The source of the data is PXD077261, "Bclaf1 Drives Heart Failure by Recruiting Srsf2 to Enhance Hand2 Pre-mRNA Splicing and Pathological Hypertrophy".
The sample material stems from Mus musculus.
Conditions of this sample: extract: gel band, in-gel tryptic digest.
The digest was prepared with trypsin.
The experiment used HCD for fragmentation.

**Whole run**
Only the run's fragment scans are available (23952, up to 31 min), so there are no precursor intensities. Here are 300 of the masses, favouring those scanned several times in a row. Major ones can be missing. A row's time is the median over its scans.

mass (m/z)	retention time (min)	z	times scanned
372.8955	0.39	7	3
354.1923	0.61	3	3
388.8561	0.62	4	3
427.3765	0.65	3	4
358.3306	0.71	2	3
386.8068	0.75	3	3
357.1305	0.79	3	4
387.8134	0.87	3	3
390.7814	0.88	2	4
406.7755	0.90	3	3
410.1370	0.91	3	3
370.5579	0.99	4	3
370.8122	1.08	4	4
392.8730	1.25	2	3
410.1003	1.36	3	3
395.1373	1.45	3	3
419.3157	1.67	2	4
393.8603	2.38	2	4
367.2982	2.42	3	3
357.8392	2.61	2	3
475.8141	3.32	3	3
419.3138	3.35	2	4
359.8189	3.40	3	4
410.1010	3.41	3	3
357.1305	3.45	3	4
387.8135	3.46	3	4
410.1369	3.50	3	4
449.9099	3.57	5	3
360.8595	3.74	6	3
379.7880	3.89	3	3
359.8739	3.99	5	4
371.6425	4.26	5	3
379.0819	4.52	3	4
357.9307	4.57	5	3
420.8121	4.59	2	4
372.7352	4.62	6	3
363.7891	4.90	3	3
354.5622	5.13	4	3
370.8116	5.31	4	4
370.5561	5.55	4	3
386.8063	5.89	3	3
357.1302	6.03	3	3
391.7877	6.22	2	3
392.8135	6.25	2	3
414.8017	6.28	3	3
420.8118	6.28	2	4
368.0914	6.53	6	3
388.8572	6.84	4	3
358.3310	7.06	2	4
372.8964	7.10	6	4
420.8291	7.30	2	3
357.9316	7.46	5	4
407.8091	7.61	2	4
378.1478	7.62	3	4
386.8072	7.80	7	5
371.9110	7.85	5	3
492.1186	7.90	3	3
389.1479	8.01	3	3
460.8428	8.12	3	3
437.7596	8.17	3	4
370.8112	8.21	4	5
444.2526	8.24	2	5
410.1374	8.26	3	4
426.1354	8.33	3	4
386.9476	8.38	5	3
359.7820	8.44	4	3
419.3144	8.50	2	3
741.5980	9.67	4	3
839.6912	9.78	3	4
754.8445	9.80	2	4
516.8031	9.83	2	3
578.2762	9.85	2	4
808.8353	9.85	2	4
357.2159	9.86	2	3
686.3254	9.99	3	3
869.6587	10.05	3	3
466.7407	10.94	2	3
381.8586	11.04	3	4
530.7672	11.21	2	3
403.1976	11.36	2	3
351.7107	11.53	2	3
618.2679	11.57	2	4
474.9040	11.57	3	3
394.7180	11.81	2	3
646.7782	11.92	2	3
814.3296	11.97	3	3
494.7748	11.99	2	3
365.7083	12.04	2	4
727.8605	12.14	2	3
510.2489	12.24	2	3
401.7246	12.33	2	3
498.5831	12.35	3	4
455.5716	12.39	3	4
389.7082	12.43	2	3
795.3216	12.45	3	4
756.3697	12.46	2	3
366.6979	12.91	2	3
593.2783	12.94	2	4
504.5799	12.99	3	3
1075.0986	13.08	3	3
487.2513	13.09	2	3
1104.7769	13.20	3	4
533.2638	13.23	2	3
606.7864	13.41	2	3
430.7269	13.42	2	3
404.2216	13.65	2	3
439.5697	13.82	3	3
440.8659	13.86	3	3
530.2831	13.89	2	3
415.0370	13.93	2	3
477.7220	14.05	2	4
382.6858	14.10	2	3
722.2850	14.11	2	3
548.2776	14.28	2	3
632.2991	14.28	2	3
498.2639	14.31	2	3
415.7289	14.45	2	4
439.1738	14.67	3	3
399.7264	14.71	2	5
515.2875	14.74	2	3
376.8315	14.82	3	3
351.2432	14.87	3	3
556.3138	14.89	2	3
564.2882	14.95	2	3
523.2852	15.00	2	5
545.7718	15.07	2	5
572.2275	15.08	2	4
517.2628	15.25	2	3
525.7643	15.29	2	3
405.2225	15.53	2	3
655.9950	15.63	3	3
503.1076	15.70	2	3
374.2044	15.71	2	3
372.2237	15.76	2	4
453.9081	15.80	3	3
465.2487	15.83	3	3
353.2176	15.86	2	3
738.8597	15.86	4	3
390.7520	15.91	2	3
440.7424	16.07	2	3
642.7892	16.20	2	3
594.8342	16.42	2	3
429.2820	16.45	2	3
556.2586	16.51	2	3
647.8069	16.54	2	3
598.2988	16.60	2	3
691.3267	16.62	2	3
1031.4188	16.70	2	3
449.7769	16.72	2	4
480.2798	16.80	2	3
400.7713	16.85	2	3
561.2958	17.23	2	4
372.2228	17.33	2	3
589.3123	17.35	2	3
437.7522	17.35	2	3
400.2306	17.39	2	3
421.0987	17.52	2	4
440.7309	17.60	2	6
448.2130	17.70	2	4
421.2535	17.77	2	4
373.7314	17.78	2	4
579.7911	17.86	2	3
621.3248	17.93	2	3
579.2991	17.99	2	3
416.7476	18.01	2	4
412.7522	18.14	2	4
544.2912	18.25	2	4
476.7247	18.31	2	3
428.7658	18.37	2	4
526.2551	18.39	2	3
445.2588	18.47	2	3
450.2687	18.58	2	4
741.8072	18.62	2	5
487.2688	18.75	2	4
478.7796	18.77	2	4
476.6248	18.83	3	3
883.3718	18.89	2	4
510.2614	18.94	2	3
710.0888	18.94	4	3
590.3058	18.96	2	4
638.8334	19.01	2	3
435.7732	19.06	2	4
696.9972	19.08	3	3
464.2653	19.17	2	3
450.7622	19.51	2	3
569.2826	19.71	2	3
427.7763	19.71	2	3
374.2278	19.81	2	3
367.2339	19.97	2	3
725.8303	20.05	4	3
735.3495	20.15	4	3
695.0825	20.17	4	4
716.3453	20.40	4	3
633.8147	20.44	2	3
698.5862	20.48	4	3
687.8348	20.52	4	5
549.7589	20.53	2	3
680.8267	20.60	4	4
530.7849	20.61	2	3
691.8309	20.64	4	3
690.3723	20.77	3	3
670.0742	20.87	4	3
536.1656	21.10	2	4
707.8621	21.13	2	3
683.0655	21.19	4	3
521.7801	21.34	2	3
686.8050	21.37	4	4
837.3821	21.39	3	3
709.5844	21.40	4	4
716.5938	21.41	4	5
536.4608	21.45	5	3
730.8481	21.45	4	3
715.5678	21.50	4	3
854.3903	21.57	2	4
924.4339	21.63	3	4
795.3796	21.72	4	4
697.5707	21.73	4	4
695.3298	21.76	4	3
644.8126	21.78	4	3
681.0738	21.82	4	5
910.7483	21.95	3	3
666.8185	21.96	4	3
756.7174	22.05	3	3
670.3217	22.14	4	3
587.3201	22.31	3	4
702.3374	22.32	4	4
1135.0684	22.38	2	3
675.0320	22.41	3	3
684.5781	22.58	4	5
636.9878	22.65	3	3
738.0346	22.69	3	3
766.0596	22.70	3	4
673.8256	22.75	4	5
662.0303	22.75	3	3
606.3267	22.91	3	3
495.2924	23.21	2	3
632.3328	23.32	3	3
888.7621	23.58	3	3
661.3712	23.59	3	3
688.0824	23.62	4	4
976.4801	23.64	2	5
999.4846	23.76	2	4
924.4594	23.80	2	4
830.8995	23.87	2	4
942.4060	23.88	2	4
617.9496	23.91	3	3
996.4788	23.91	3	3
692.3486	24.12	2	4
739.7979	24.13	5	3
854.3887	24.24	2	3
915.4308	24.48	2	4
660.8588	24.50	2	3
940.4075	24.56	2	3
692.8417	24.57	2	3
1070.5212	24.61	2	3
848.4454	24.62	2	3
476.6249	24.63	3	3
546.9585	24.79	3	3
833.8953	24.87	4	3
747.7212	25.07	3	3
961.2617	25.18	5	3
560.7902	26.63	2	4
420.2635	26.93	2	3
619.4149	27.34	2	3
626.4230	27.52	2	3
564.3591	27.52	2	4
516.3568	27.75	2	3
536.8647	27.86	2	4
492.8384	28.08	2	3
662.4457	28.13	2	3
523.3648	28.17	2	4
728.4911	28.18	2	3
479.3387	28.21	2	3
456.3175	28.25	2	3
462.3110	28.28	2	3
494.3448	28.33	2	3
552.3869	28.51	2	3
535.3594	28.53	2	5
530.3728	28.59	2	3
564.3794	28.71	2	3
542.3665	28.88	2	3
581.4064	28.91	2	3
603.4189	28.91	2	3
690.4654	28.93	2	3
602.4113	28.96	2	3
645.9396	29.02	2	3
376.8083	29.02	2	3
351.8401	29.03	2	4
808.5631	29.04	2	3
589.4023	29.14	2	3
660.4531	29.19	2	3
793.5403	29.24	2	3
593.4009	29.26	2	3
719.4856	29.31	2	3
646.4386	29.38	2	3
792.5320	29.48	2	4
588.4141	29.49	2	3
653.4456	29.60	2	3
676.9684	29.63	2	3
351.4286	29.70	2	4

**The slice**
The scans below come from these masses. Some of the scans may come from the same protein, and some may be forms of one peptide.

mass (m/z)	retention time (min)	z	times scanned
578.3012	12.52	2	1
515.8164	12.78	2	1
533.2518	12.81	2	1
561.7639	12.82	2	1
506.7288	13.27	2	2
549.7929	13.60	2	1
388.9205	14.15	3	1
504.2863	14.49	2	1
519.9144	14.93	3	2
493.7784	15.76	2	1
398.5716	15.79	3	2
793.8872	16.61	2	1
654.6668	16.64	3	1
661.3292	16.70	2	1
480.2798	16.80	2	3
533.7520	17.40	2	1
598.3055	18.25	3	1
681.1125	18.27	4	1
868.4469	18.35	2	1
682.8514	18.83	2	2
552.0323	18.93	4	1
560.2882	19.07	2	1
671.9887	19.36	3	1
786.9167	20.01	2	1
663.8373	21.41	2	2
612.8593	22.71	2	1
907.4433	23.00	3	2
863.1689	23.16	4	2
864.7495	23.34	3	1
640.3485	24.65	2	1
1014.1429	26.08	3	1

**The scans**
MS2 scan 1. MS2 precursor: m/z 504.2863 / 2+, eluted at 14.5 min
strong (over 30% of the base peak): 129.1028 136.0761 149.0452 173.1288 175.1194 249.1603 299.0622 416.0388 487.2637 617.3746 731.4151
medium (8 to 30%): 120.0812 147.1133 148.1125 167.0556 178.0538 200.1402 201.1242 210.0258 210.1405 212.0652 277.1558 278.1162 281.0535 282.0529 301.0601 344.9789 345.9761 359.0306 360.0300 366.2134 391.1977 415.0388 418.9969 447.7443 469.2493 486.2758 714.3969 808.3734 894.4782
Fragment annotation: 136.0761 = Imm-Y, 175.1194 = y1, 249.1603 = a2, 277.1558 = b2, 278.1162 = int. YN, 366.2134 = y7++, 391.1977 = b3, 447.7443 = y8++, 486.2758 = b4-H2O, 617.3746 = y6, 714.3969 = y7-NH3, 731.4151 = y7, 894.4782 = y8
First choice: LYNLGGSKR
How sure: probable, 95%
Protein: Keratin, type II cytoskeletal 5 (KRT5, P13647, Homo sapiens) (or a close relative), a common contaminant

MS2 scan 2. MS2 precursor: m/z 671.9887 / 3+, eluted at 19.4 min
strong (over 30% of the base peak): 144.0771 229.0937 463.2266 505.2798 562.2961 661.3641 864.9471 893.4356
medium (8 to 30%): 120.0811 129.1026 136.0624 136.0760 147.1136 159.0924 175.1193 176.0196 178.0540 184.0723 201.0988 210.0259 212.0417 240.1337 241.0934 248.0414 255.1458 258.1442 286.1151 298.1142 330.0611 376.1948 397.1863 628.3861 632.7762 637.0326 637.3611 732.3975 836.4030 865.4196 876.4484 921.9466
Fragment annotation: 120.0811 = Imm-F, 144.0771 = a3, 175.1193 = y1, 201.0988 = a4, 229.0937 = b4, 240.1337 = int. SAV-H2O, 258.1442 = int. SAV, 286.1151 = b5, 376.1948 = y4, 463.2266 = y5, 562.2961 = y6, 632.7762 = b16-H2O++, 661.3641 = y7, 732.3975 = y8, 876.4484 = y10, 893.4356 = y20++, 921.9466 = y21++
First choice: GGGGGGGGFRGFSSGSAVVSGGSR
How sure: probable, 90%
Protein: Keratin, type II cytoskeletal 2 epidermal (Krt2, Q3TTY5) (or a close relative), a common contaminant

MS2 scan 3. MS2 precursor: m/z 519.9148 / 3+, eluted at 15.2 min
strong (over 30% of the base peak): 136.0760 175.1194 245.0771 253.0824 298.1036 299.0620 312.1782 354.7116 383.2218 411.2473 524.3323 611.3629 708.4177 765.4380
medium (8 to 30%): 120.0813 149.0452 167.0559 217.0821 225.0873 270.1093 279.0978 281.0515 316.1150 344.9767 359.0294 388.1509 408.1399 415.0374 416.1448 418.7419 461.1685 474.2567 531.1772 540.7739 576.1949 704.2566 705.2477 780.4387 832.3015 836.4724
Fragment annotation: 136.0760 = Imm-Y, 175.1194 = y1, 217.0821 = int. DE-CO, 245.0771 = int. DE, 279.0978 = int. YD, 298.1036 = b2-NH3, 312.1782 = y2, 316.1150 = int. DEA, 354.7116 = y6++, 383.2218 = y7++, 408.1399 = int. YDE, 411.2473 = y3, 418.7419 = y8++, 461.1685 = b3-NH3, 474.2567 = y9-H2O++, 524.3323 = y4, 540.7739 = y10++, 576.1949 = b4-NH3, 611.3629 = y5, 704.2566 = b5-H2O, 708.4177 = y6, 765.4380 = y7, 836.4724 = y8
First choice: QE(cam)YDEAGPSIVHR
How sure: uncertain, 45%
Next best: (cam)-QEYDEAGPSIVHR [outside chance, 30%]
Too few site-determining ions to place the modification firmly.
Protein: Actin, alpha cardiac muscle 1 (Actc1, P68033) (or a close relative), if the peptide is right

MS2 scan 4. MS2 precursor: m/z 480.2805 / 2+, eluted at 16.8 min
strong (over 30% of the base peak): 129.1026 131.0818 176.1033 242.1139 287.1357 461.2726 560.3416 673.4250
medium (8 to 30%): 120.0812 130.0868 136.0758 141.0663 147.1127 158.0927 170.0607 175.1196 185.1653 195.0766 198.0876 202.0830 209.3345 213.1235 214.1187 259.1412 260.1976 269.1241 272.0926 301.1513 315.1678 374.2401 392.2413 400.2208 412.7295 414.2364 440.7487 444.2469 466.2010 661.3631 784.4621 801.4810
Fragment annotation: 129.1026 = y1-H2O, 130.0868 = y1-NH3, 131.0818 = a1, 147.1127 = y1, 202.0830 = int. SN, 259.1412 = a2, 260.1976 = y2, 269.1241 = b2-H2O, 287.1357 = b2, 301.1513 = int. VSN, 315.1678 = int. SNL, 374.2401 = y3, 392.2413 = y7-H2O++, 400.2208 = b3, 414.2364 = int. LVSN, 444.2469 = y4-NH3, 461.2726 = y4, 560.3416 = y5, 673.4250 = y6, 784.4621 = y7-NH3, 801.4810 = y7
First choice: (cam)-TQLVSNLK
How sure: probable, 90%
Protein: Aspartate aminotransferase, mitochondrial (Got2, P05202)

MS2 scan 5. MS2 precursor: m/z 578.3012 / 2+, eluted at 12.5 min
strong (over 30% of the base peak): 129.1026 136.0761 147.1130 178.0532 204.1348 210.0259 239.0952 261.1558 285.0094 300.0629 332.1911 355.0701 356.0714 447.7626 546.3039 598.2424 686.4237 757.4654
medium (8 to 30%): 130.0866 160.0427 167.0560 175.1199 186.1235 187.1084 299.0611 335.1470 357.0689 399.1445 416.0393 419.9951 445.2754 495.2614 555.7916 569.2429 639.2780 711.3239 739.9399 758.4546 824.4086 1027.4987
Fragment annotation: 129.1026 = y1-H2O, 130.0866 = y1-NH3, 147.1130 = y1, 186.1235 = y2-H2O, 187.1084 = y2-NH3, 204.1348 = y2, 261.1558 = y3, 332.1911 = y4, 335.1470 = b3-CH4SO, 399.1445 = b3, 445.2754 = y5, 447.7626 = y10++, 546.3039 = precursor-CH4SO++, 598.2424 = b6, 686.4237 = y8, 711.3239 = b7, 757.4654 = y9, 824.4086 = b8
First choice: (cam)-M(ox)GHAGAIIAGGK
How sure: favoured, 65%
Next best: M(ox)GH(cam)AGAIIAGGK [outside chance, 5%]
Too few site-determining ions to place the modification firmly.
Protein: Succinate--CoA ligase [ADP/GDP-forming] subunit alpha, mitochondrial (Suclg1, Q9WUM5), if the peptide is right

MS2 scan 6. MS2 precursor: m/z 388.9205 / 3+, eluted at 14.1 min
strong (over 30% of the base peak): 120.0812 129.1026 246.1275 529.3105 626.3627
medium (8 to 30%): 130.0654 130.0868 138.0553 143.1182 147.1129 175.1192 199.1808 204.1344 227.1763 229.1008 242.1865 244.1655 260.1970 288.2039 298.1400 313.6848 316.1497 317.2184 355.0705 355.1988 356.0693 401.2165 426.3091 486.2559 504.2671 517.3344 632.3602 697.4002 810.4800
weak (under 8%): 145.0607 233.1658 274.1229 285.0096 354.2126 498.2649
Fragment annotation: 129.1026 = y1-H2O, 130.0868 = y1-NH3, 147.1129 = y1, 242.1865 = b2, 313.6848 = y5++, 426.3091 = int. KIIA, 517.3344 = y9-H2O++, 529.3105 = y4, 626.3627 = y5, 697.4002 = y6, 810.4800 = y7
First choice: IKIIAPPERK
How sure: secure, 99%
Protein: Actin, alpha cardiac muscle 1 (Actc1, P68033) (or a close relative)

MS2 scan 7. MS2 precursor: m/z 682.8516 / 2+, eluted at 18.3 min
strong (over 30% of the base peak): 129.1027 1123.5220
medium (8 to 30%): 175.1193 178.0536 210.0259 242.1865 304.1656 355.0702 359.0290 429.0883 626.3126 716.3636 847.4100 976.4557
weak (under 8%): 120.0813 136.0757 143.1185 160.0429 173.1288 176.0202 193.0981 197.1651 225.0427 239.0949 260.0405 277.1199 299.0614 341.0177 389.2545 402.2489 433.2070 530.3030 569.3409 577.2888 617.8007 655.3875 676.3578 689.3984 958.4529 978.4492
Fragment annotation: 120.0813 = Imm-F, 175.1193 = y1, 242.1865 = b2, 277.1199 = int. FE, 389.2545 = b3, 402.2489 = y3, 530.3030 = y4, 617.8007 = y9-NH3++, 626.3126 = y9++, 716.3636 = y5, 847.4100 = y6, 976.4557 = y7, 1123.5220 = y8
First choice: IKFEME(cam)QNLR
How sure: favoured, 75%
Protein: Keratin, type I cytoskeletal 9 (KRT9, P35527, Homo sapiens) (or a close relative), a common contaminant, if the peptide is right

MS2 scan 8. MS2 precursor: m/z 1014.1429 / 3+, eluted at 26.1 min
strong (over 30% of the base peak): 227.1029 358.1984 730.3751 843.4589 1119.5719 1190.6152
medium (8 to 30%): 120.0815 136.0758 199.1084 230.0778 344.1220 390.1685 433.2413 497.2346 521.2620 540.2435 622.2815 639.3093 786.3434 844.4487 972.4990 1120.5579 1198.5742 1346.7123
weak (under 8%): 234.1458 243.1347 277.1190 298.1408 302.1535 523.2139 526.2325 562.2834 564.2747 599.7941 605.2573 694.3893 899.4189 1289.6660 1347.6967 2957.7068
Fragment annotation: 120.0815 = Imm-F, 136.0758 = Imm-Y, 230.0778 = b2, 234.1458 = y2, 243.1347 = int. LE, 277.1190 = int. FE, 298.1408 = int. PAE, 344.1220 = b3, 390.1685 = int. M(ox)LE, 433.2413 = y4, 497.2346 = int. PAEAQ, 523.2139 = b5-NH3, 540.2435 = b5, 562.2834 = y5, 622.2815 = b6-NH3, 639.3093 = b6, 730.3751 = y7, 786.3434 = b7, 843.4589 = y8, 899.4189 = b8, 972.4990 = y9, 1119.5719 = y10, 1190.6152 = y11, 1289.6660 = y12, 1346.7123 = y13
First choice: DNNPVVM(ox)LENELM(ox)YGVAFELPAEAQSK
How sure: secure, 99%
Protein: Pyruvate dehydrogenase E1 component subunit beta, mitochondrial (Pdhb, Q9D051)

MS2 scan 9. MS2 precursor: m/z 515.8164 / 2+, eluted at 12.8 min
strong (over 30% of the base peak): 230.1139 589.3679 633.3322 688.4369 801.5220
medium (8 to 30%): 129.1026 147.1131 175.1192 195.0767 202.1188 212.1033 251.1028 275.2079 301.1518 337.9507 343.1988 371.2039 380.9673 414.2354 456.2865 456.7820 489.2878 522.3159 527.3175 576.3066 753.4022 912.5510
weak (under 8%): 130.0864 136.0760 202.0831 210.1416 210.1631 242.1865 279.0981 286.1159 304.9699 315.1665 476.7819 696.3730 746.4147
Fragment annotation: 129.1026 = y1-H2O, 130.0864 = y1-NH3, 147.1131 = y1, 202.0831 = int. SN, 202.1188 = a2, 212.1033 = b2-H2O, 230.1139 = b2, 242.1865 = int. LK, 275.2079 = y2, 301.1518 = int. VSN, 315.1665 = int. SNL, 343.1988 = b3, 414.2354 = int. LVSN, 456.2865 = y8-H2O++, 456.7820 = y8-NH3++, 589.3679 = y5, 688.4369 = y6, 801.5220 = y7, 912.5510 = y8-NH3
First choice: TQLVSNLKK
How sure: secure, 99%
Protein: Aspartate aminotransferase, mitochondrial (Got2, P05202)

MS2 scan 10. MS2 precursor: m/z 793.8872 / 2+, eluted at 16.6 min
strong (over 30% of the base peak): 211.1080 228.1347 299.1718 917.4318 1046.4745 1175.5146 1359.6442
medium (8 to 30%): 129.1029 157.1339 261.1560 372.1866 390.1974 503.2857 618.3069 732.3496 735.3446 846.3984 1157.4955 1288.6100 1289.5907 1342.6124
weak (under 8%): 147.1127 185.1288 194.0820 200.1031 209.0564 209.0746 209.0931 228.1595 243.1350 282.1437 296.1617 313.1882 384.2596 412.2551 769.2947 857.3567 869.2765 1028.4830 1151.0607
Fragment annotation: 129.1029 = y1-H2O, 147.1127 = y1, 157.1339 = int. AL-CO, 185.1288 = int. AL, 200.1031 = int. QA, 211.1080 = b2-NH3, 228.1347 = b2, 243.1350 = int. LE, 261.1560 = y2, 282.1437 = b3-NH3, 299.1718 = b3, 313.1882 = int. QAL, 372.1866 = y3-H2O, 384.2596 = a4, 390.1974 = y3, 412.2551 = b4, 503.2857 = y4, 618.3069 = y5, 732.3496 = y6, 735.3446 = y13-H2O++, 846.3984 = y7, 917.4318 = y8, 1046.4745 = y9, 1157.4955 = y10-H2O, 1175.5146 = y10, 1288.6100 = y11, 1342.6124 = y12-NH3, 1359.6442 = y12
First choice: VQALEEANNDLENK
How sure: secure, 99%
Protein: Keratin, type I cytoskeletal 9 (KRT9, P35527, Homo sapiens) (or a close relative), a common contaminant

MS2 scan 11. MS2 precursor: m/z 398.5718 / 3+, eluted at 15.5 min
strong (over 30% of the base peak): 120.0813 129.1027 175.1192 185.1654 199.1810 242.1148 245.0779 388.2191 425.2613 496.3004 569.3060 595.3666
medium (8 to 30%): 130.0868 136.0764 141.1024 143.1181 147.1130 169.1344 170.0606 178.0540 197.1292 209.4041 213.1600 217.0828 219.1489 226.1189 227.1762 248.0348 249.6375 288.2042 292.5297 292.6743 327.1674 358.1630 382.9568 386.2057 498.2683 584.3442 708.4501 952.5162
Fragment annotation: 175.1192 = y1, 288.2042 = y2, 358.1630 = int. DEI, 425.2613 = y3, 496.3004 = y4, 595.3666 = y5, 708.4501 = y6, 952.5162 = y8
First choice: LKDEIVAHLR
How sure: secure, 99%
Protein: Complex I intermediate-associated protein 30, mitochondrial (Ndufaf1, Q9CWX2)

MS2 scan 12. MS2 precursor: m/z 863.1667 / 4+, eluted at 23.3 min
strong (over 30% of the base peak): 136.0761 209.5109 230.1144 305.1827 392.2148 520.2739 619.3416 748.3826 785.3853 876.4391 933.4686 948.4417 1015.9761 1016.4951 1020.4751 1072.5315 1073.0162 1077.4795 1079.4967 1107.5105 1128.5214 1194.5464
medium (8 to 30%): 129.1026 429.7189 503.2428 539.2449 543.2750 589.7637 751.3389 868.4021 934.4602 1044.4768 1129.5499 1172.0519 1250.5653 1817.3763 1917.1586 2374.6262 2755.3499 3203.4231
Fragment annotation: 129.1026 = y1-H2O, 136.0761 = Imm-Y, 230.1144 = int. TQ, 305.1827 = y3, 392.2148 = y4, 429.7189 = y8-H2O++, 503.2428 = y5-NH3, 520.2739 = y5, 539.2449 = b8++, 543.2750 = b4, 589.7637 = b9++, 619.3416 = y6, 748.3826 = y7, 785.3853 = b6, 876.4391 = y8, 933.4686 = y9, 948.4417 = b7, 1015.9761 = y19++, 1072.5315 = y20++, 1077.4795 = b8, 1107.5105 = y11, 1128.5214 = b18++, 1172.0519 = b19++, 1194.5464 = y12, 1250.5653 = b21-NH3++
First choice: KDIE(cam)NQYETQITQIEHEVSSSGQEVQSSAK
How sure: outside chance, 25%
Next best: KD(cam)IENQYETQITQIEHEVSSSGQEVQSSAK [outside chance, 25%]; (cam)-KDIENQYETQITQIEHEVSSSGQEVQSSAK [outside chance, 15%]; K(cam)DIENQYETQITQIEHEVSSSGQEVQSSAK [outside chance, 5%]
Too few site-determining ions to place the modification firmly.
Protein: Keratin, type I cytoskeletal 9 (KRT9, P35527, Homo sapiens) (or a close relative), a common contaminant, if the peptide is right

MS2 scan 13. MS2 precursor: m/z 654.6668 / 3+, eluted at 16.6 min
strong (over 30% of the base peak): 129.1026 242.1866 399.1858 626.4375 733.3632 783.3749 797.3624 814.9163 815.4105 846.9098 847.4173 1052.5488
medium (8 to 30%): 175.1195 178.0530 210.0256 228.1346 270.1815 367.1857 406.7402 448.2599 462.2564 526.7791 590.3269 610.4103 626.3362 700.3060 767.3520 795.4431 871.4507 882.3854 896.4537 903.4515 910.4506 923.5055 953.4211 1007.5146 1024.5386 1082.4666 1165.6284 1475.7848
Fragment annotation: 129.1026 = a1, 175.1195 = y1, 242.1866 = a2, 270.1815 = b2, 367.1857 = y6-CH4SO++, 399.1858 = y6++, 462.2564 = b8++, 526.7791 = b9++, 700.3060 = y5, 733.3632 = y6-CH4SO, 795.4431 = b7, 797.3624 = y6, 814.9163 = y14-CH4SO++, 846.9098 = y14++, 847.4173 = y14++ isotope, 871.4507 = y15-CH4SO++, 903.4515 = y15++, 910.4506 = y7, 923.5055 = b8, 1052.5488 = b9, 1165.6284 = b10
First choice: (cam)-VLSRPNAQELPSM(ox)YQR
How sure: favoured, 65%
Protein: Prohibitin-2 (Phb2, O35129), if the peptide is right

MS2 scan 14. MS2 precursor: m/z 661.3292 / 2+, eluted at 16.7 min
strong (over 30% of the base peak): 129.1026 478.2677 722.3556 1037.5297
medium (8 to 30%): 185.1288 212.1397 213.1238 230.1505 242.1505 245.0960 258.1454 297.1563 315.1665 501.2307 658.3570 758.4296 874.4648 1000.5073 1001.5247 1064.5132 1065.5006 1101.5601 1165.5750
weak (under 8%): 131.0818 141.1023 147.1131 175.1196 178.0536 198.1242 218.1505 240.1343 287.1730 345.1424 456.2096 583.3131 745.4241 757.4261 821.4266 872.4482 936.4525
Fragment annotation: 129.1026 = a1, 147.1131 = y1, 218.1505 = y2, 230.1505 = a2, 240.1343 = b2-H2O, 245.0960 = int. PM(ox), 258.1454 = b2, 287.1730 = a3, 297.1563 = b3-H2O, 315.1665 = b3, 345.1424 = int. TGAD, 478.2677 = y4, 501.2307 = b5, 658.3570 = y6-CH4SO, 722.3556 = y6, 757.4261 = y7-CH4SO, 821.4266 = y7, 872.4482 = y8-CH4SO, 936.4525 = y8, 1000.5073 = y10-CH4SO, 1064.5132 = y10, 1101.5601 = y11-CH4SO
First choice: (cam)-VTGADVPM(ox)PYAK
How sure: favoured, 70%
Protein: Pyruvate dehydrogenase E1 component subunit beta, mitochondrial (Pdhb, Q9D051), if the peptide is right

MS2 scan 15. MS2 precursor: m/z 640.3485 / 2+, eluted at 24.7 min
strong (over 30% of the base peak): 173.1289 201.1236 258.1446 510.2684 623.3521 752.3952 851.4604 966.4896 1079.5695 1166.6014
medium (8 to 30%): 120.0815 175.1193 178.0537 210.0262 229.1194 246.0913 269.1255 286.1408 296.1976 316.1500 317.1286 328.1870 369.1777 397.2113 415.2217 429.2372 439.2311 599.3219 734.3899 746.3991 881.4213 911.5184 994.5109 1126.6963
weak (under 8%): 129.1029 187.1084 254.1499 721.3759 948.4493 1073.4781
Fragment annotation: 173.1289 = a2, 175.1193 = y1, 201.1236 = b2, 229.1194 = int. LD, 296.1976 = b3-H2O, 316.1500 = int. SLD, 328.1870 = int. LDV, 415.2217 = int. SLDV, 429.2372 = b4, 439.2311 = y3, 510.2684 = y4, 623.3521 = y5, 734.3899 = y6-H2O, 752.3952 = y6, 851.4604 = y7, 966.4896 = y8, 1079.5695 = y9, 1166.6014 = y10
First choice: LSLDVEIATYR
How sure: secure, 99%
Protein: Keratin, type II cytoskeletal 2 epidermal (Krt2, Q3TTY5) (or a close relative), a common contaminant

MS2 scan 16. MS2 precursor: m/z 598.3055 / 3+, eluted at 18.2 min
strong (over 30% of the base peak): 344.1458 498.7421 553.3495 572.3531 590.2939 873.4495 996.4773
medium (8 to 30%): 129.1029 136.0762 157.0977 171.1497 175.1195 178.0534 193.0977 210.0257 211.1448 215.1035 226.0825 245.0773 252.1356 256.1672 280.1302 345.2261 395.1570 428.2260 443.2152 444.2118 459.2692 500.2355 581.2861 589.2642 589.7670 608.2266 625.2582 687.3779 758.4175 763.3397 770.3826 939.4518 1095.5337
Fragment annotation: 129.1029 = a2, 157.0977 = b2, 256.1672 = b3, 344.1458 = int. VDE, 428.2260 = y3, 443.2152 = int. VVDE, 498.7421 = y8++, 763.3397 = int. PEDQVH(cam), 770.3826 = y6, 996.4773 = y8
First choice: VGVVDEVVPEDQVH(cam)SK
How sure: uncertain, 40%
Protein: Enoyl-CoA delta isomerase 1, mitochondrial (Eci1, P42125), if the peptide is right

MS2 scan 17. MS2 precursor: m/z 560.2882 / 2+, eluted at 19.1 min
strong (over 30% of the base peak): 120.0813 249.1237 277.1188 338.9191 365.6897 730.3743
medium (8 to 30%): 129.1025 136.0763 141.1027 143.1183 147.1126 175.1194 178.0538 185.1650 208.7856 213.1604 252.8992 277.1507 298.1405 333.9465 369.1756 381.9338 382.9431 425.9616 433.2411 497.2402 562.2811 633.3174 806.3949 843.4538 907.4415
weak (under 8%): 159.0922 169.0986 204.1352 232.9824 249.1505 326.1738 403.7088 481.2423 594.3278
Compared with scan 8, this peptide measures about 1920.85 Da lighter. Recurring here: that scan's y4, y5, y7 and y8.
Fragment annotation: 120.0813 = Imm-F, 129.1025 = y1-H2O, 141.1027 = int. PA-CO, 147.1126 = y1, 169.0986 = int. PA, 249.1237 = a2, 277.1188 = b2, 298.1405 = int. PAE, 365.6897 = y7++, 369.1756 = int. PAEA, 433.2411 = y4, 562.2811 = y5, 633.3174 = y6, 730.3743 = y7, 843.4538 = y8
First choice: FELPAEAQSK
How sure: secure, 99%
Protein: Pyruvate dehydrogenase E1 component subunit beta, mitochondrial (Pdhb, Q9D051)

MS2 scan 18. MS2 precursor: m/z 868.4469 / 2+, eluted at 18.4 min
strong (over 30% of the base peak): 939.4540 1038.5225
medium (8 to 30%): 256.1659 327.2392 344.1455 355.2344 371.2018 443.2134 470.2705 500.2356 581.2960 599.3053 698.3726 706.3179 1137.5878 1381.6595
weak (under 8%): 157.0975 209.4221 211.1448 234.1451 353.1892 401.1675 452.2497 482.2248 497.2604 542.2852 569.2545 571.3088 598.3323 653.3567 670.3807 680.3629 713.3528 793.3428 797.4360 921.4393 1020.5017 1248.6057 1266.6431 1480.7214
Fragment annotation: 157.0975 = b2, 234.1451 = y2, 256.1659 = b3, 327.2392 = a4, 344.1455 = int. VDE, 353.1892 = y3-H2O, 355.2344 = b4, 371.2018 = y3, 443.2134 = int. VVDE, 452.2497 = b5-H2O, 470.2705 = y4, 569.2545 = int. PEDQV, 571.3088 = a6, 581.2960 = b6-H2O, 598.3323 = y5, 599.3053 = b6, 670.3807 = a7, 680.3629 = b7-H2O, 698.3726 = b7, 706.3179 = int. PEDQVH, 713.3528 = y6, 797.4360 = b8, 921.4393 = y8-H2O, 939.4540 = y8, 1020.5017 = y9-H2O, 1038.5225 = y9, 1137.5878 = y10, 1248.6057 = b12-H2O, 1381.6595 = y12, 1480.7214 = y13
First choice: VGVVDEVVPEDQVHSK
How sure: secure, 99%
Protein: Enoyl-CoA delta isomerase 1, mitochondrial (Eci1, P42125)

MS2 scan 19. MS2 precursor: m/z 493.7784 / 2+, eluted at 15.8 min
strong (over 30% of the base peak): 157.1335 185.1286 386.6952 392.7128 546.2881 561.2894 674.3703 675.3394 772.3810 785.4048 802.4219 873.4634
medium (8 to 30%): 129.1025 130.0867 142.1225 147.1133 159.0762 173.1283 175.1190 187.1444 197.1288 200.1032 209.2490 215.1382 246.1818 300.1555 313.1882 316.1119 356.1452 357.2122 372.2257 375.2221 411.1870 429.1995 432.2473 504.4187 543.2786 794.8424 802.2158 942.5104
Fragment annotation: 129.1025 = y1-H2O, 130.0867 = y1-NH3, 147.1133 = y1, 157.1335 = a2, 185.1286 = b2, 200.1032 = int. AQ, 246.1818 = y2, 300.1555 = int. LE(cam), 313.1882 = b3, 316.1119 = int. E(cam)E, 357.2122 = y3-H2O, 375.2221 = y3, 392.7128 = y6-H2O++, 411.1870 = int. LE(cam)E-H2O, 429.1995 = int. LE(cam)E, 543.2786 = y4-H2O, 561.2894 = y4, 674.3703 = y5, 785.4048 = y6-NH3, 802.4219 = y6, 873.4634 = y7
First choice: IAQLE(cam)EVK
How sure: uncertain, 60%
Next best: IAQLEE(cam)VK [outside chance, 15%]
Too few site-determining ions to place the modification firmly.
Protein: ATP synthase peripheral stalk subunit b, mitochondrial (Atp5pb, Q9CQQ7), if the peptide is right

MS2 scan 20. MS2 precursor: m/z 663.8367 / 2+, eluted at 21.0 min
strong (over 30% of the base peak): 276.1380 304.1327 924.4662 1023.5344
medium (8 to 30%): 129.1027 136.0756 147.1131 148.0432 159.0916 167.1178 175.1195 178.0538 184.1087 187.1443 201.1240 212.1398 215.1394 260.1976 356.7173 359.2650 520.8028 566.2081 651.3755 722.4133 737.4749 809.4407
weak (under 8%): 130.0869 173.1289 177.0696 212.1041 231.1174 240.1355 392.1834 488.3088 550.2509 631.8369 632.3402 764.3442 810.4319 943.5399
Fragment annotation: 129.1027 = y1-H2O, 130.0869 = y1-NH3, 136.0756 = Imm-Y, 147.1131 = y1, 177.0696 = a1, 240.1355 = b2-CH4SO, 260.1976 = y2, 276.1380 = a2, 304.1327 = b2, 359.2650 = y3, 392.1834 = int. YEV, 488.3088 = y4, 631.8369 = precursor-CH4SO++, 632.3402 = precursor-CH4SO++ isotope, 651.3755 = y5, 722.4133 = y6, 809.4407 = y7, 924.4662 = y8, 1023.5344 = y9
First choice: (cam)-M(ox)VVDSAYEVIK
How sure: uncertain, 60%
Protein: L-lactate dehydrogenase B chain (Ldhb, P16125), if the peptide is right

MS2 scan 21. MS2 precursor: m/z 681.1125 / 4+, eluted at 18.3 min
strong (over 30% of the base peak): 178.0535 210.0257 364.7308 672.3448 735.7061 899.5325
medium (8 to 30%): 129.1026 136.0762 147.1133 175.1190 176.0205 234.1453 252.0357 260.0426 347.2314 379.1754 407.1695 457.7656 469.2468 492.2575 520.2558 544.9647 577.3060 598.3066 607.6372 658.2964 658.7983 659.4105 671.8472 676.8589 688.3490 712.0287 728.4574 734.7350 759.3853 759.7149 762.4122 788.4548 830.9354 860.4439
Fragment annotation: 129.1026 = y1-H2O, 147.1133 = y1, 234.1453 = y2, 347.2314 = y3, 379.1754 = a4, 407.1695 = b4, 492.2575 = a5, 520.2558 = b5, 607.6372 = b17+++, 659.4105 = y7, 676.8589 = precursor-NH3++++, 688.3490 = b19+++, 712.0287 = b20+++, 734.7350 = y21+++, 735.7061 = b21+++, 759.3853 = b22+++, 759.7149 = b22+++ isotope, 762.4122 = b15++, 788.4548 = y8, 830.9354 = b16++
First choice: (pyro)-QGTHITVVAHSRPVGHC(cam)LEAAAVLSK
How sure: secure, 99%
Protein: Pyruvate dehydrogenase E1 component subunit beta, mitochondrial (Pdhb, Q9D051)

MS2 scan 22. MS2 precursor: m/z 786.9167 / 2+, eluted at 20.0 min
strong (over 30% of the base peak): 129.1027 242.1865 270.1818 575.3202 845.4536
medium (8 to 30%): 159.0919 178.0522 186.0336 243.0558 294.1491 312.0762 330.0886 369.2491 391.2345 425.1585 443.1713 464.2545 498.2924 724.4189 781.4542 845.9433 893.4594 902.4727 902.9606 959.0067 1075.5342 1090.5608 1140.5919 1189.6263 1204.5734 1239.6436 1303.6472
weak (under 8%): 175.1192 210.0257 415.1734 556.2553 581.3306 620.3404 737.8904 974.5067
Fragment annotation: 129.1027 = a1, 242.1865 = a2, 270.1818 = b2, 294.1491 = y2, 369.2491 = b3, 464.2545 = y4, 498.2924 = b4, 581.3306 = b5-H2O, 620.3404 = y6, 781.4542 = y9-CH4SO, 845.4536 = y9, 974.5067 = y10, 1075.5342 = y11, 1140.5919 = y12-CH4SO, 1204.5734 = y12, 1303.6472 = y13
First choice: (cam)-VLVETEGPAGVAVM(ox)K
How sure: favoured, 65%
Protein: Enoyl-CoA delta isomerase 1, mitochondrial (Eci1, P42125), if the peptide is right

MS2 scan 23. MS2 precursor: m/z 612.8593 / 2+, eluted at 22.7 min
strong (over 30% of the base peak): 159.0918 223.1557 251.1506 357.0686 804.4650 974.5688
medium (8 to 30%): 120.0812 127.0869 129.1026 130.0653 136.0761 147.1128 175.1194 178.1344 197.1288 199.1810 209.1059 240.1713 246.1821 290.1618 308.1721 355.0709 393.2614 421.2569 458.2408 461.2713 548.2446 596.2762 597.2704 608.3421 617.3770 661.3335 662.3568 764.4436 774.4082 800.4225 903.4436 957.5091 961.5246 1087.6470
Fragment annotation: 120.0812 = Imm-F, 129.1026 = y1-H2O, 147.1128 = y1, 197.1288 = int. PV, 223.1557 = a2, 246.1821 = y2, 251.1506 = b2, 290.1618 = b3-H2O, 308.1721 = b3, 393.2614 = a4, 421.2569 = b4, 458.2408 = int. PVFN, 461.2713 = y4, 608.3421 = y5, 617.3770 = b6, 764.4436 = b7, 804.4650 = y7, 961.5246 = b9-H2O, 974.5688 = y9, 1087.6470 = y10
First choice: HLGLPVFNTVK
How sure: secure, 99%
Protein: Succinate--CoA ligase [ADP/GDP-forming] subunit alpha, mitochondrial (Suclg1, Q9WUM5)

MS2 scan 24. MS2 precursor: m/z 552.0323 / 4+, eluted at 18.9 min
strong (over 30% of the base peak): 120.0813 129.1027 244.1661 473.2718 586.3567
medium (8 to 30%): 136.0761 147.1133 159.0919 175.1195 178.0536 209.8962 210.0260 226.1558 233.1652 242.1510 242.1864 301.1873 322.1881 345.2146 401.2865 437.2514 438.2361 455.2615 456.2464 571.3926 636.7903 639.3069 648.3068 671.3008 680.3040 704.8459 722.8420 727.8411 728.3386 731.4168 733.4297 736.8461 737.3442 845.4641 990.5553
Fragment annotation: 120.0813 = Imm-F, 129.1027 = y1-H2O, 147.1133 = y1, 226.1558 = y2-H2O, 242.1510 = int. LQ, 242.1864 = b2, 244.1661 = y2, 345.2146 = y3, 455.2615 = y4-H2O, 456.2464 = y4-NH3, 473.2718 = y4, 586.3567 = y5, 636.7903 = b11++, 671.3008 = b12-H2O++, 680.3040 = b12++, 727.8411 = b13-H2O++, 728.3386 = b13-NH3++, 733.4297 = y6, 736.8461 = b13++, 737.3442 = b13++ isotope, 990.5553 = y9
First choice: LKGEM(ox)M(ox)DLQHGSLFLQTPK
How sure: secure, 99%
Protein: L-lactate dehydrogenase B chain (Ldhb, P16125)

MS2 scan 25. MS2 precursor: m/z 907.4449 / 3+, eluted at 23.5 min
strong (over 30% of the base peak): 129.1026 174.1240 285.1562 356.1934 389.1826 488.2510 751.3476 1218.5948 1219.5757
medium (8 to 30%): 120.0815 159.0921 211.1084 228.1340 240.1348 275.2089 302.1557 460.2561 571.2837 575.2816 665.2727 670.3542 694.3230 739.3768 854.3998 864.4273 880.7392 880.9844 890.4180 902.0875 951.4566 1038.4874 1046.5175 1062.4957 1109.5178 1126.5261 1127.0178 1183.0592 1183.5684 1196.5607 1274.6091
Fragment annotation: 129.1026 = a1, 159.0921 = Imm-W, 275.2089 = y2, 285.1562 = b2, 356.1934 = b3, 739.3768 = y5, 854.3998 = y6, 1126.5261 = y18++, 1127.0178 = y18++ isotope, 1183.0592 = y19++, 1183.5684 = y19++ isotope, 1218.5948 = y20++
First choice: (cam)-VQALEEANNDLENKIQDWYDKK
How sure: outside chance, 30%
Protein: Keratin, type I cytoskeletal 9 (KRT9, P35527, Homo sapiens) (or a close relative), a common contaminant, if the peptide is right

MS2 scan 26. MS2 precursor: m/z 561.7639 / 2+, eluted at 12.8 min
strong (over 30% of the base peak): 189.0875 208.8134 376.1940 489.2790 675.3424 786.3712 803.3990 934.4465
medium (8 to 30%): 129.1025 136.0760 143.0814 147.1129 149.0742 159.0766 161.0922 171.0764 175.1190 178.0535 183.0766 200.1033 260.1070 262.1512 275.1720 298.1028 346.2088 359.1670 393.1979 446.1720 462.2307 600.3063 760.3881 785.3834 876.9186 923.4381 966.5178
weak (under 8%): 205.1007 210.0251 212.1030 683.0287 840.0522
Fragment annotation: 161.0922 = a2, 171.0764 = b2-H2O, 175.1190 = y1, 189.0875 = b2, 260.1070 = int. MQ, 262.1512 = y2, 359.1670 = y3-NH3, 376.1940 = y3, 393.1979 = y6-H2O++, 446.1720 = int. MQE(cam), 489.2790 = y4, 675.3424 = y5, 785.3834 = y6-H2O, 786.3712 = y6-NH3, 803.3990 = y6, 934.4465 = y7
First choice: STMQE(cam)LNSR
How sure: probable, 90%
Protein: Keratin, type I cytoskeletal 9 (KRT9, P35527, Homo sapiens) (or a close relative), a common contaminant

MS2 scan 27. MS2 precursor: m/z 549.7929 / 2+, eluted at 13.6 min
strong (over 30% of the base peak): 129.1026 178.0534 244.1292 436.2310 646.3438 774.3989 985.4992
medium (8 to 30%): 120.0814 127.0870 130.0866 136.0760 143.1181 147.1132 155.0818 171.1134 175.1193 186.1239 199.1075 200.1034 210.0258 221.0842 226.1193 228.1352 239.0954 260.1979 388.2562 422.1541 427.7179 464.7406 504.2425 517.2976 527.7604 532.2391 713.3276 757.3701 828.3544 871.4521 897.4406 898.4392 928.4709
Fragment annotation: 127.0870 = int. GP-CO, 129.1026 = y1-H2O, 130.0866 = y1-NH3, 143.1181 = a2, 147.1132 = y1, 155.0818 = int. GP, 171.1134 = b2, 226.1193 = int. PQ, 228.1352 = b3, 260.1979 = y2, 388.2562 = y3, 427.7179 = y7-NH3++, 436.2310 = y7++, 464.7406 = y8++, 517.2976 = y4, 646.3438 = y5, 757.3701 = y6-NH3, 774.3989 = y6, 871.4521 = y7, 928.4709 = y8, 985.4992 = y9
First choice: LGGPQEEQIK
How sure: secure, 99%
Protein: Transaldolase (Taldo1, Q93092)

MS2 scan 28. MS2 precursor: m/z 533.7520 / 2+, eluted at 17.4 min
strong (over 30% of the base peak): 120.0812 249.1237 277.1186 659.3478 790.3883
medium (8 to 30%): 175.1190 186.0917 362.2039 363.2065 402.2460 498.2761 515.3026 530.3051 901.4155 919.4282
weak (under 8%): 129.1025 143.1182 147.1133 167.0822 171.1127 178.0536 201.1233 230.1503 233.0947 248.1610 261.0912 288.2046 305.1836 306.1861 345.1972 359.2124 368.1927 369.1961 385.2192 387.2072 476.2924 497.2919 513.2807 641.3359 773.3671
Fragment annotation: 120.0812 = Imm-F, 175.1190 = y1, 233.0947 = int. EM-CO, 249.1237 = a2, 261.0912 = int. EM, 277.1186 = b2, 288.2046 = y2, 385.2192 = y3-NH3, 402.2460 = y3, 513.2807 = y4-NH3, 530.3051 = y4, 641.3359 = y5-H2O, 659.3478 = y5, 773.3671 = y6-NH3, 790.3883 = y6, 901.4155 = y7-H2O, 919.4282 = y7
First choice: FEMEQNLR
How sure: secure, 99%
Protein: Keratin, type I cytoskeletal 9 (KRT9, P35527, Homo sapiens) (or a close relative), a common contaminant

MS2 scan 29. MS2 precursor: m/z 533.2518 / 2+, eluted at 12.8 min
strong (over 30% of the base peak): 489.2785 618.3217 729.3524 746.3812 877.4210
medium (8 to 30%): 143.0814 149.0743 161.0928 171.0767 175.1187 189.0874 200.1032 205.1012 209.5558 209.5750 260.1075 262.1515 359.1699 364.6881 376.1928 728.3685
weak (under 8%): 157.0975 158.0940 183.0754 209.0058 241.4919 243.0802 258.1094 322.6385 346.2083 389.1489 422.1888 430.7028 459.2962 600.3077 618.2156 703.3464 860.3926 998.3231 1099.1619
Relative to scan 26, this peptide measures about 57.02 Da lighter. The peaks in common include scan 26's b2, y1, y2, y3 and y4. Moved by the same mass: scan 26's y5 to 618.3217, y6 to 746.3812, y7 to 877.4210.
Fragment annotation: 158.0940 = y1-NH3, 161.0928 = a2, 171.0767 = b2-H2O, 175.1187 = y1, 189.0874 = b2, 258.1094 = int. QE, 260.1075 = int. MQ, 262.1515 = y2, 359.1699 = y3-NH3, 364.6881 = y6-H2O++, 376.1928 = y3, 389.1489 = int. MQE, 430.7028 = y7-NH3++, 489.2785 = y4, 600.3077 = y5-H2O, 618.3217 = y5, 728.3685 = y6-H2O, 729.3524 = y6-NH3, 746.3812 = y6, 860.3926 = y7-NH3, 877.4210 = y7
First choice: STMQELNSR
How sure: secure, 99%
Protein: Keratin, type I cytoskeletal 9 (KRT9, P35527, Homo sapiens) (or a close relative), a common contaminant

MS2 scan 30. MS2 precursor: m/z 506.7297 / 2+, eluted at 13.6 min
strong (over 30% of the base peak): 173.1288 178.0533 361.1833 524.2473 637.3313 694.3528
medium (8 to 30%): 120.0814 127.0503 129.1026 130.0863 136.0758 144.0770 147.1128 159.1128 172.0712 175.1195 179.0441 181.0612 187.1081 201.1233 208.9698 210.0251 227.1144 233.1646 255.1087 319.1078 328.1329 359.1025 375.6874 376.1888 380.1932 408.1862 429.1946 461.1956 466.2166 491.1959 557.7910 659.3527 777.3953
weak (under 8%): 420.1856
Fragment annotation: 136.0758 = Imm-Y, 144.0770 = a1, 172.0712 = b1, 175.1195 = y1, 255.1087 = b2-CH4SO, 319.1078 = b2, 359.1025 = b3-NH3, 361.1833 = y3, 524.2473 = y4, 637.3313 = y5, 694.3528 = y6, 777.3953 = y7-CH4SO
First choice: (cam)-NM(ox)GLYGER
How sure: probable, 90%
Protein: Aspartate aminotransferase, mitochondrial (Got2, P05202)

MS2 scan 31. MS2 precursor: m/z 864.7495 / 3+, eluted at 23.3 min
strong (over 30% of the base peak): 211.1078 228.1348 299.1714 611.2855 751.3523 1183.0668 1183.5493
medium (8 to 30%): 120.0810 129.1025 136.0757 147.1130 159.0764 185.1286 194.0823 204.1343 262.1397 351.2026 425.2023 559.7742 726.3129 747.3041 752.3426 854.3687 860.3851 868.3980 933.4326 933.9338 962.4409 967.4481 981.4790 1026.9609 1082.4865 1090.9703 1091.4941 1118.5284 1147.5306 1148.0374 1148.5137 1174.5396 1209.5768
Fragment annotation: 129.1025 = y1-H2O, 136.0757 = Imm-Y, 147.1130 = y1, 185.1286 = int. AL, 211.1078 = b2-NH3, 228.1348 = b2, 262.1397 = y2, 299.1714 = b3, 425.2023 = y3, 611.2855 = y4, 726.3129 = y5, 854.3687 = y6, 933.4326 = y15++, 933.9338 = y15++ isotope, 967.4481 = y7, 1082.4865 = y17-NH3++, 1090.9703 = y17++, 1147.5306 = y18++, 1148.0374 = y18++ isotope, 1174.5396 = y19-NH3++, 1183.0668 = y19++, 1209.5768 = y9
First choice: VQALEE(cam)ANNDLENKIQDWYDK
How sure: outside chance, 30%
Next best: VQALE(cam)EANNDLENKIQDWYDK [outside chance, 30%]
Too few site-determining ions to place the modification firmly.
Protein: Keratin, type I cytoskeletal 9 (KRT9, P35527, Homo sapiens) (or a close relative), a common contaminant, if the peptide is right

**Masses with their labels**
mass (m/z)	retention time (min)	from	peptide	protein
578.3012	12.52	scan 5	(cam)-M(ox)GHAGAIIAGGK (uncertain)	Suclg1, if the peptide is right
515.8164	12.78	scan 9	TQLVSNLKK	Got2
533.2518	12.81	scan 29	STMQELNSR	KRT9 of Homo sapiens (or a close relative), a contaminant
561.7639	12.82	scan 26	STMQE(cam)LNSR	KRT9 of Homo sapiens (or a close relative), a contaminant
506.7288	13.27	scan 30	(cam)-NM(ox)GLYGER	Got2
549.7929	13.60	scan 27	LGGPQEEQIK	Taldo1
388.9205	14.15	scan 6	IKIIAPPERK	Actc1 (or a close relative)
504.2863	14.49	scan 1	LYNLGGSKR	KRT5 of Homo sapiens (or a close relative), a contaminant
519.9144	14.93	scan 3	QE(cam)YDEAGPSIVHR (only a guess)	Actc1 (or a close relative), if the peptide is right
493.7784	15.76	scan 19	IAQLE(cam)EVK (uncertain)	Atp5pb, if the peptide is right
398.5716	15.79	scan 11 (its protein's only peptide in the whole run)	LKDEIVAHLR	Ndufaf1 (rests on one peptide)
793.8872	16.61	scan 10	VQALEEANNDLENK	KRT9 of Homo sapiens (or a close relative), a contaminant
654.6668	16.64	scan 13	(cam)-VLSRPNAQELPSM(ox)YQR (uncertain)	Phb2, if the peptide is right
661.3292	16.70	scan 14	(cam)-VTGADVPM(ox)PYAK (uncertain)	Pdhb, if the peptide is right
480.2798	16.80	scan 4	(cam)-TQLVSNLK	Got2
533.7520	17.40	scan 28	FEMEQNLR	KRT9 of Homo sapiens (or a close relative), a contaminant
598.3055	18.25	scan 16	VGVVDEVVPEDQVH(cam)SK (only a guess)	Eci1, if the peptide is right
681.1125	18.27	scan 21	(pyro)-QGTHITVVAHSRPVGHC(cam)LEAAAVLSK	Pdhb
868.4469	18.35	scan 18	VGVVDEVVPEDQVHSK	Eci1
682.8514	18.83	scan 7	IKFEME(cam)QNLR (uncertain)	KRT9 of Homo sapiens (or a close relative), a contaminant, if the peptide is right
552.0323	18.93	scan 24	LKGEM(ox)M(ox)DLQHGSLFLQTPK	Ldhb
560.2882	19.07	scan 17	FELPAEAQSK	Pdhb
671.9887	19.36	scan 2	GGGGGGGGFRGFSSGSAVVSGGSR	Krt2 (or a close relative), a contaminant
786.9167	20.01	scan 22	(cam)-VLVETEGPAGVAVM(ox)K (uncertain)	Eci1, if the peptide is right
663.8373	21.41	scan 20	(cam)-M(ox)VVDSAYEVIK (uncertain)	Ldhb, if the peptide is right
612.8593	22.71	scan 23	HLGLPVFNTVK	Suclg1
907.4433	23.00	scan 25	(cam)-VQALEEANNDLENKIQDWYDKK (only a guess)	KRT9 of Homo sapiens (or a close relative), a contaminant, if the peptide is right
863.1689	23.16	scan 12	KDIE(cam)NQYETQITQIEHEVSSSGQEVQSSAK (only a guess)	KRT9 of Homo sapiens (or a close relative), a contaminant, if the peptide is right
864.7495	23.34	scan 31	VQALEE(cam)ANNDLENKIQDWYDK (only a guess)	KRT9 of Homo sapiens (or a close relative), a contaminant, if the peptide is right
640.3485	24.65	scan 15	LSLDVEIATYR	Krt2 (or a close relative), a contaminant
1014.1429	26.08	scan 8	DNNPVVM(ox)LENELM(ox)YGVAFELPAEAQSK	Pdhb

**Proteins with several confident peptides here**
- Scans 2 and 15: 2 peptides of Keratin, type II cytoskeletal 2 epidermal (Krt2, Q3TTY5), a common contaminant. These scans cover residues 13-36 and 492-502 of its 707 residues. 1 of the peptides could also come from a close relative.
- Scans 4, 9 and 30: 3 peptides of Aspartate aminotransferase, mitochondrial (Got2, P05202). These scans cover residues 280-287 and 356-364 of its 430 residues.
- Scans 8, 17 and 21: 3 peptides of Pyruvate dehydrogenase E1 component subunit beta, mitochondrial (Pdhb, Q9D051). These scans cover residues 193-219 and 233-258 of its 359 residues. Scan 14 may belong here too.
- Scans 10, 26, 28 and 29: 3 peptides of Keratin, type I cytoskeletal 9 (KRT9, P35527, Homo sapiens), a common contaminant. These scans cover residues 155-163, 171-184 and 243-250 of its 623 residues. Scans 7, 12, 25 and 31 may belong here too.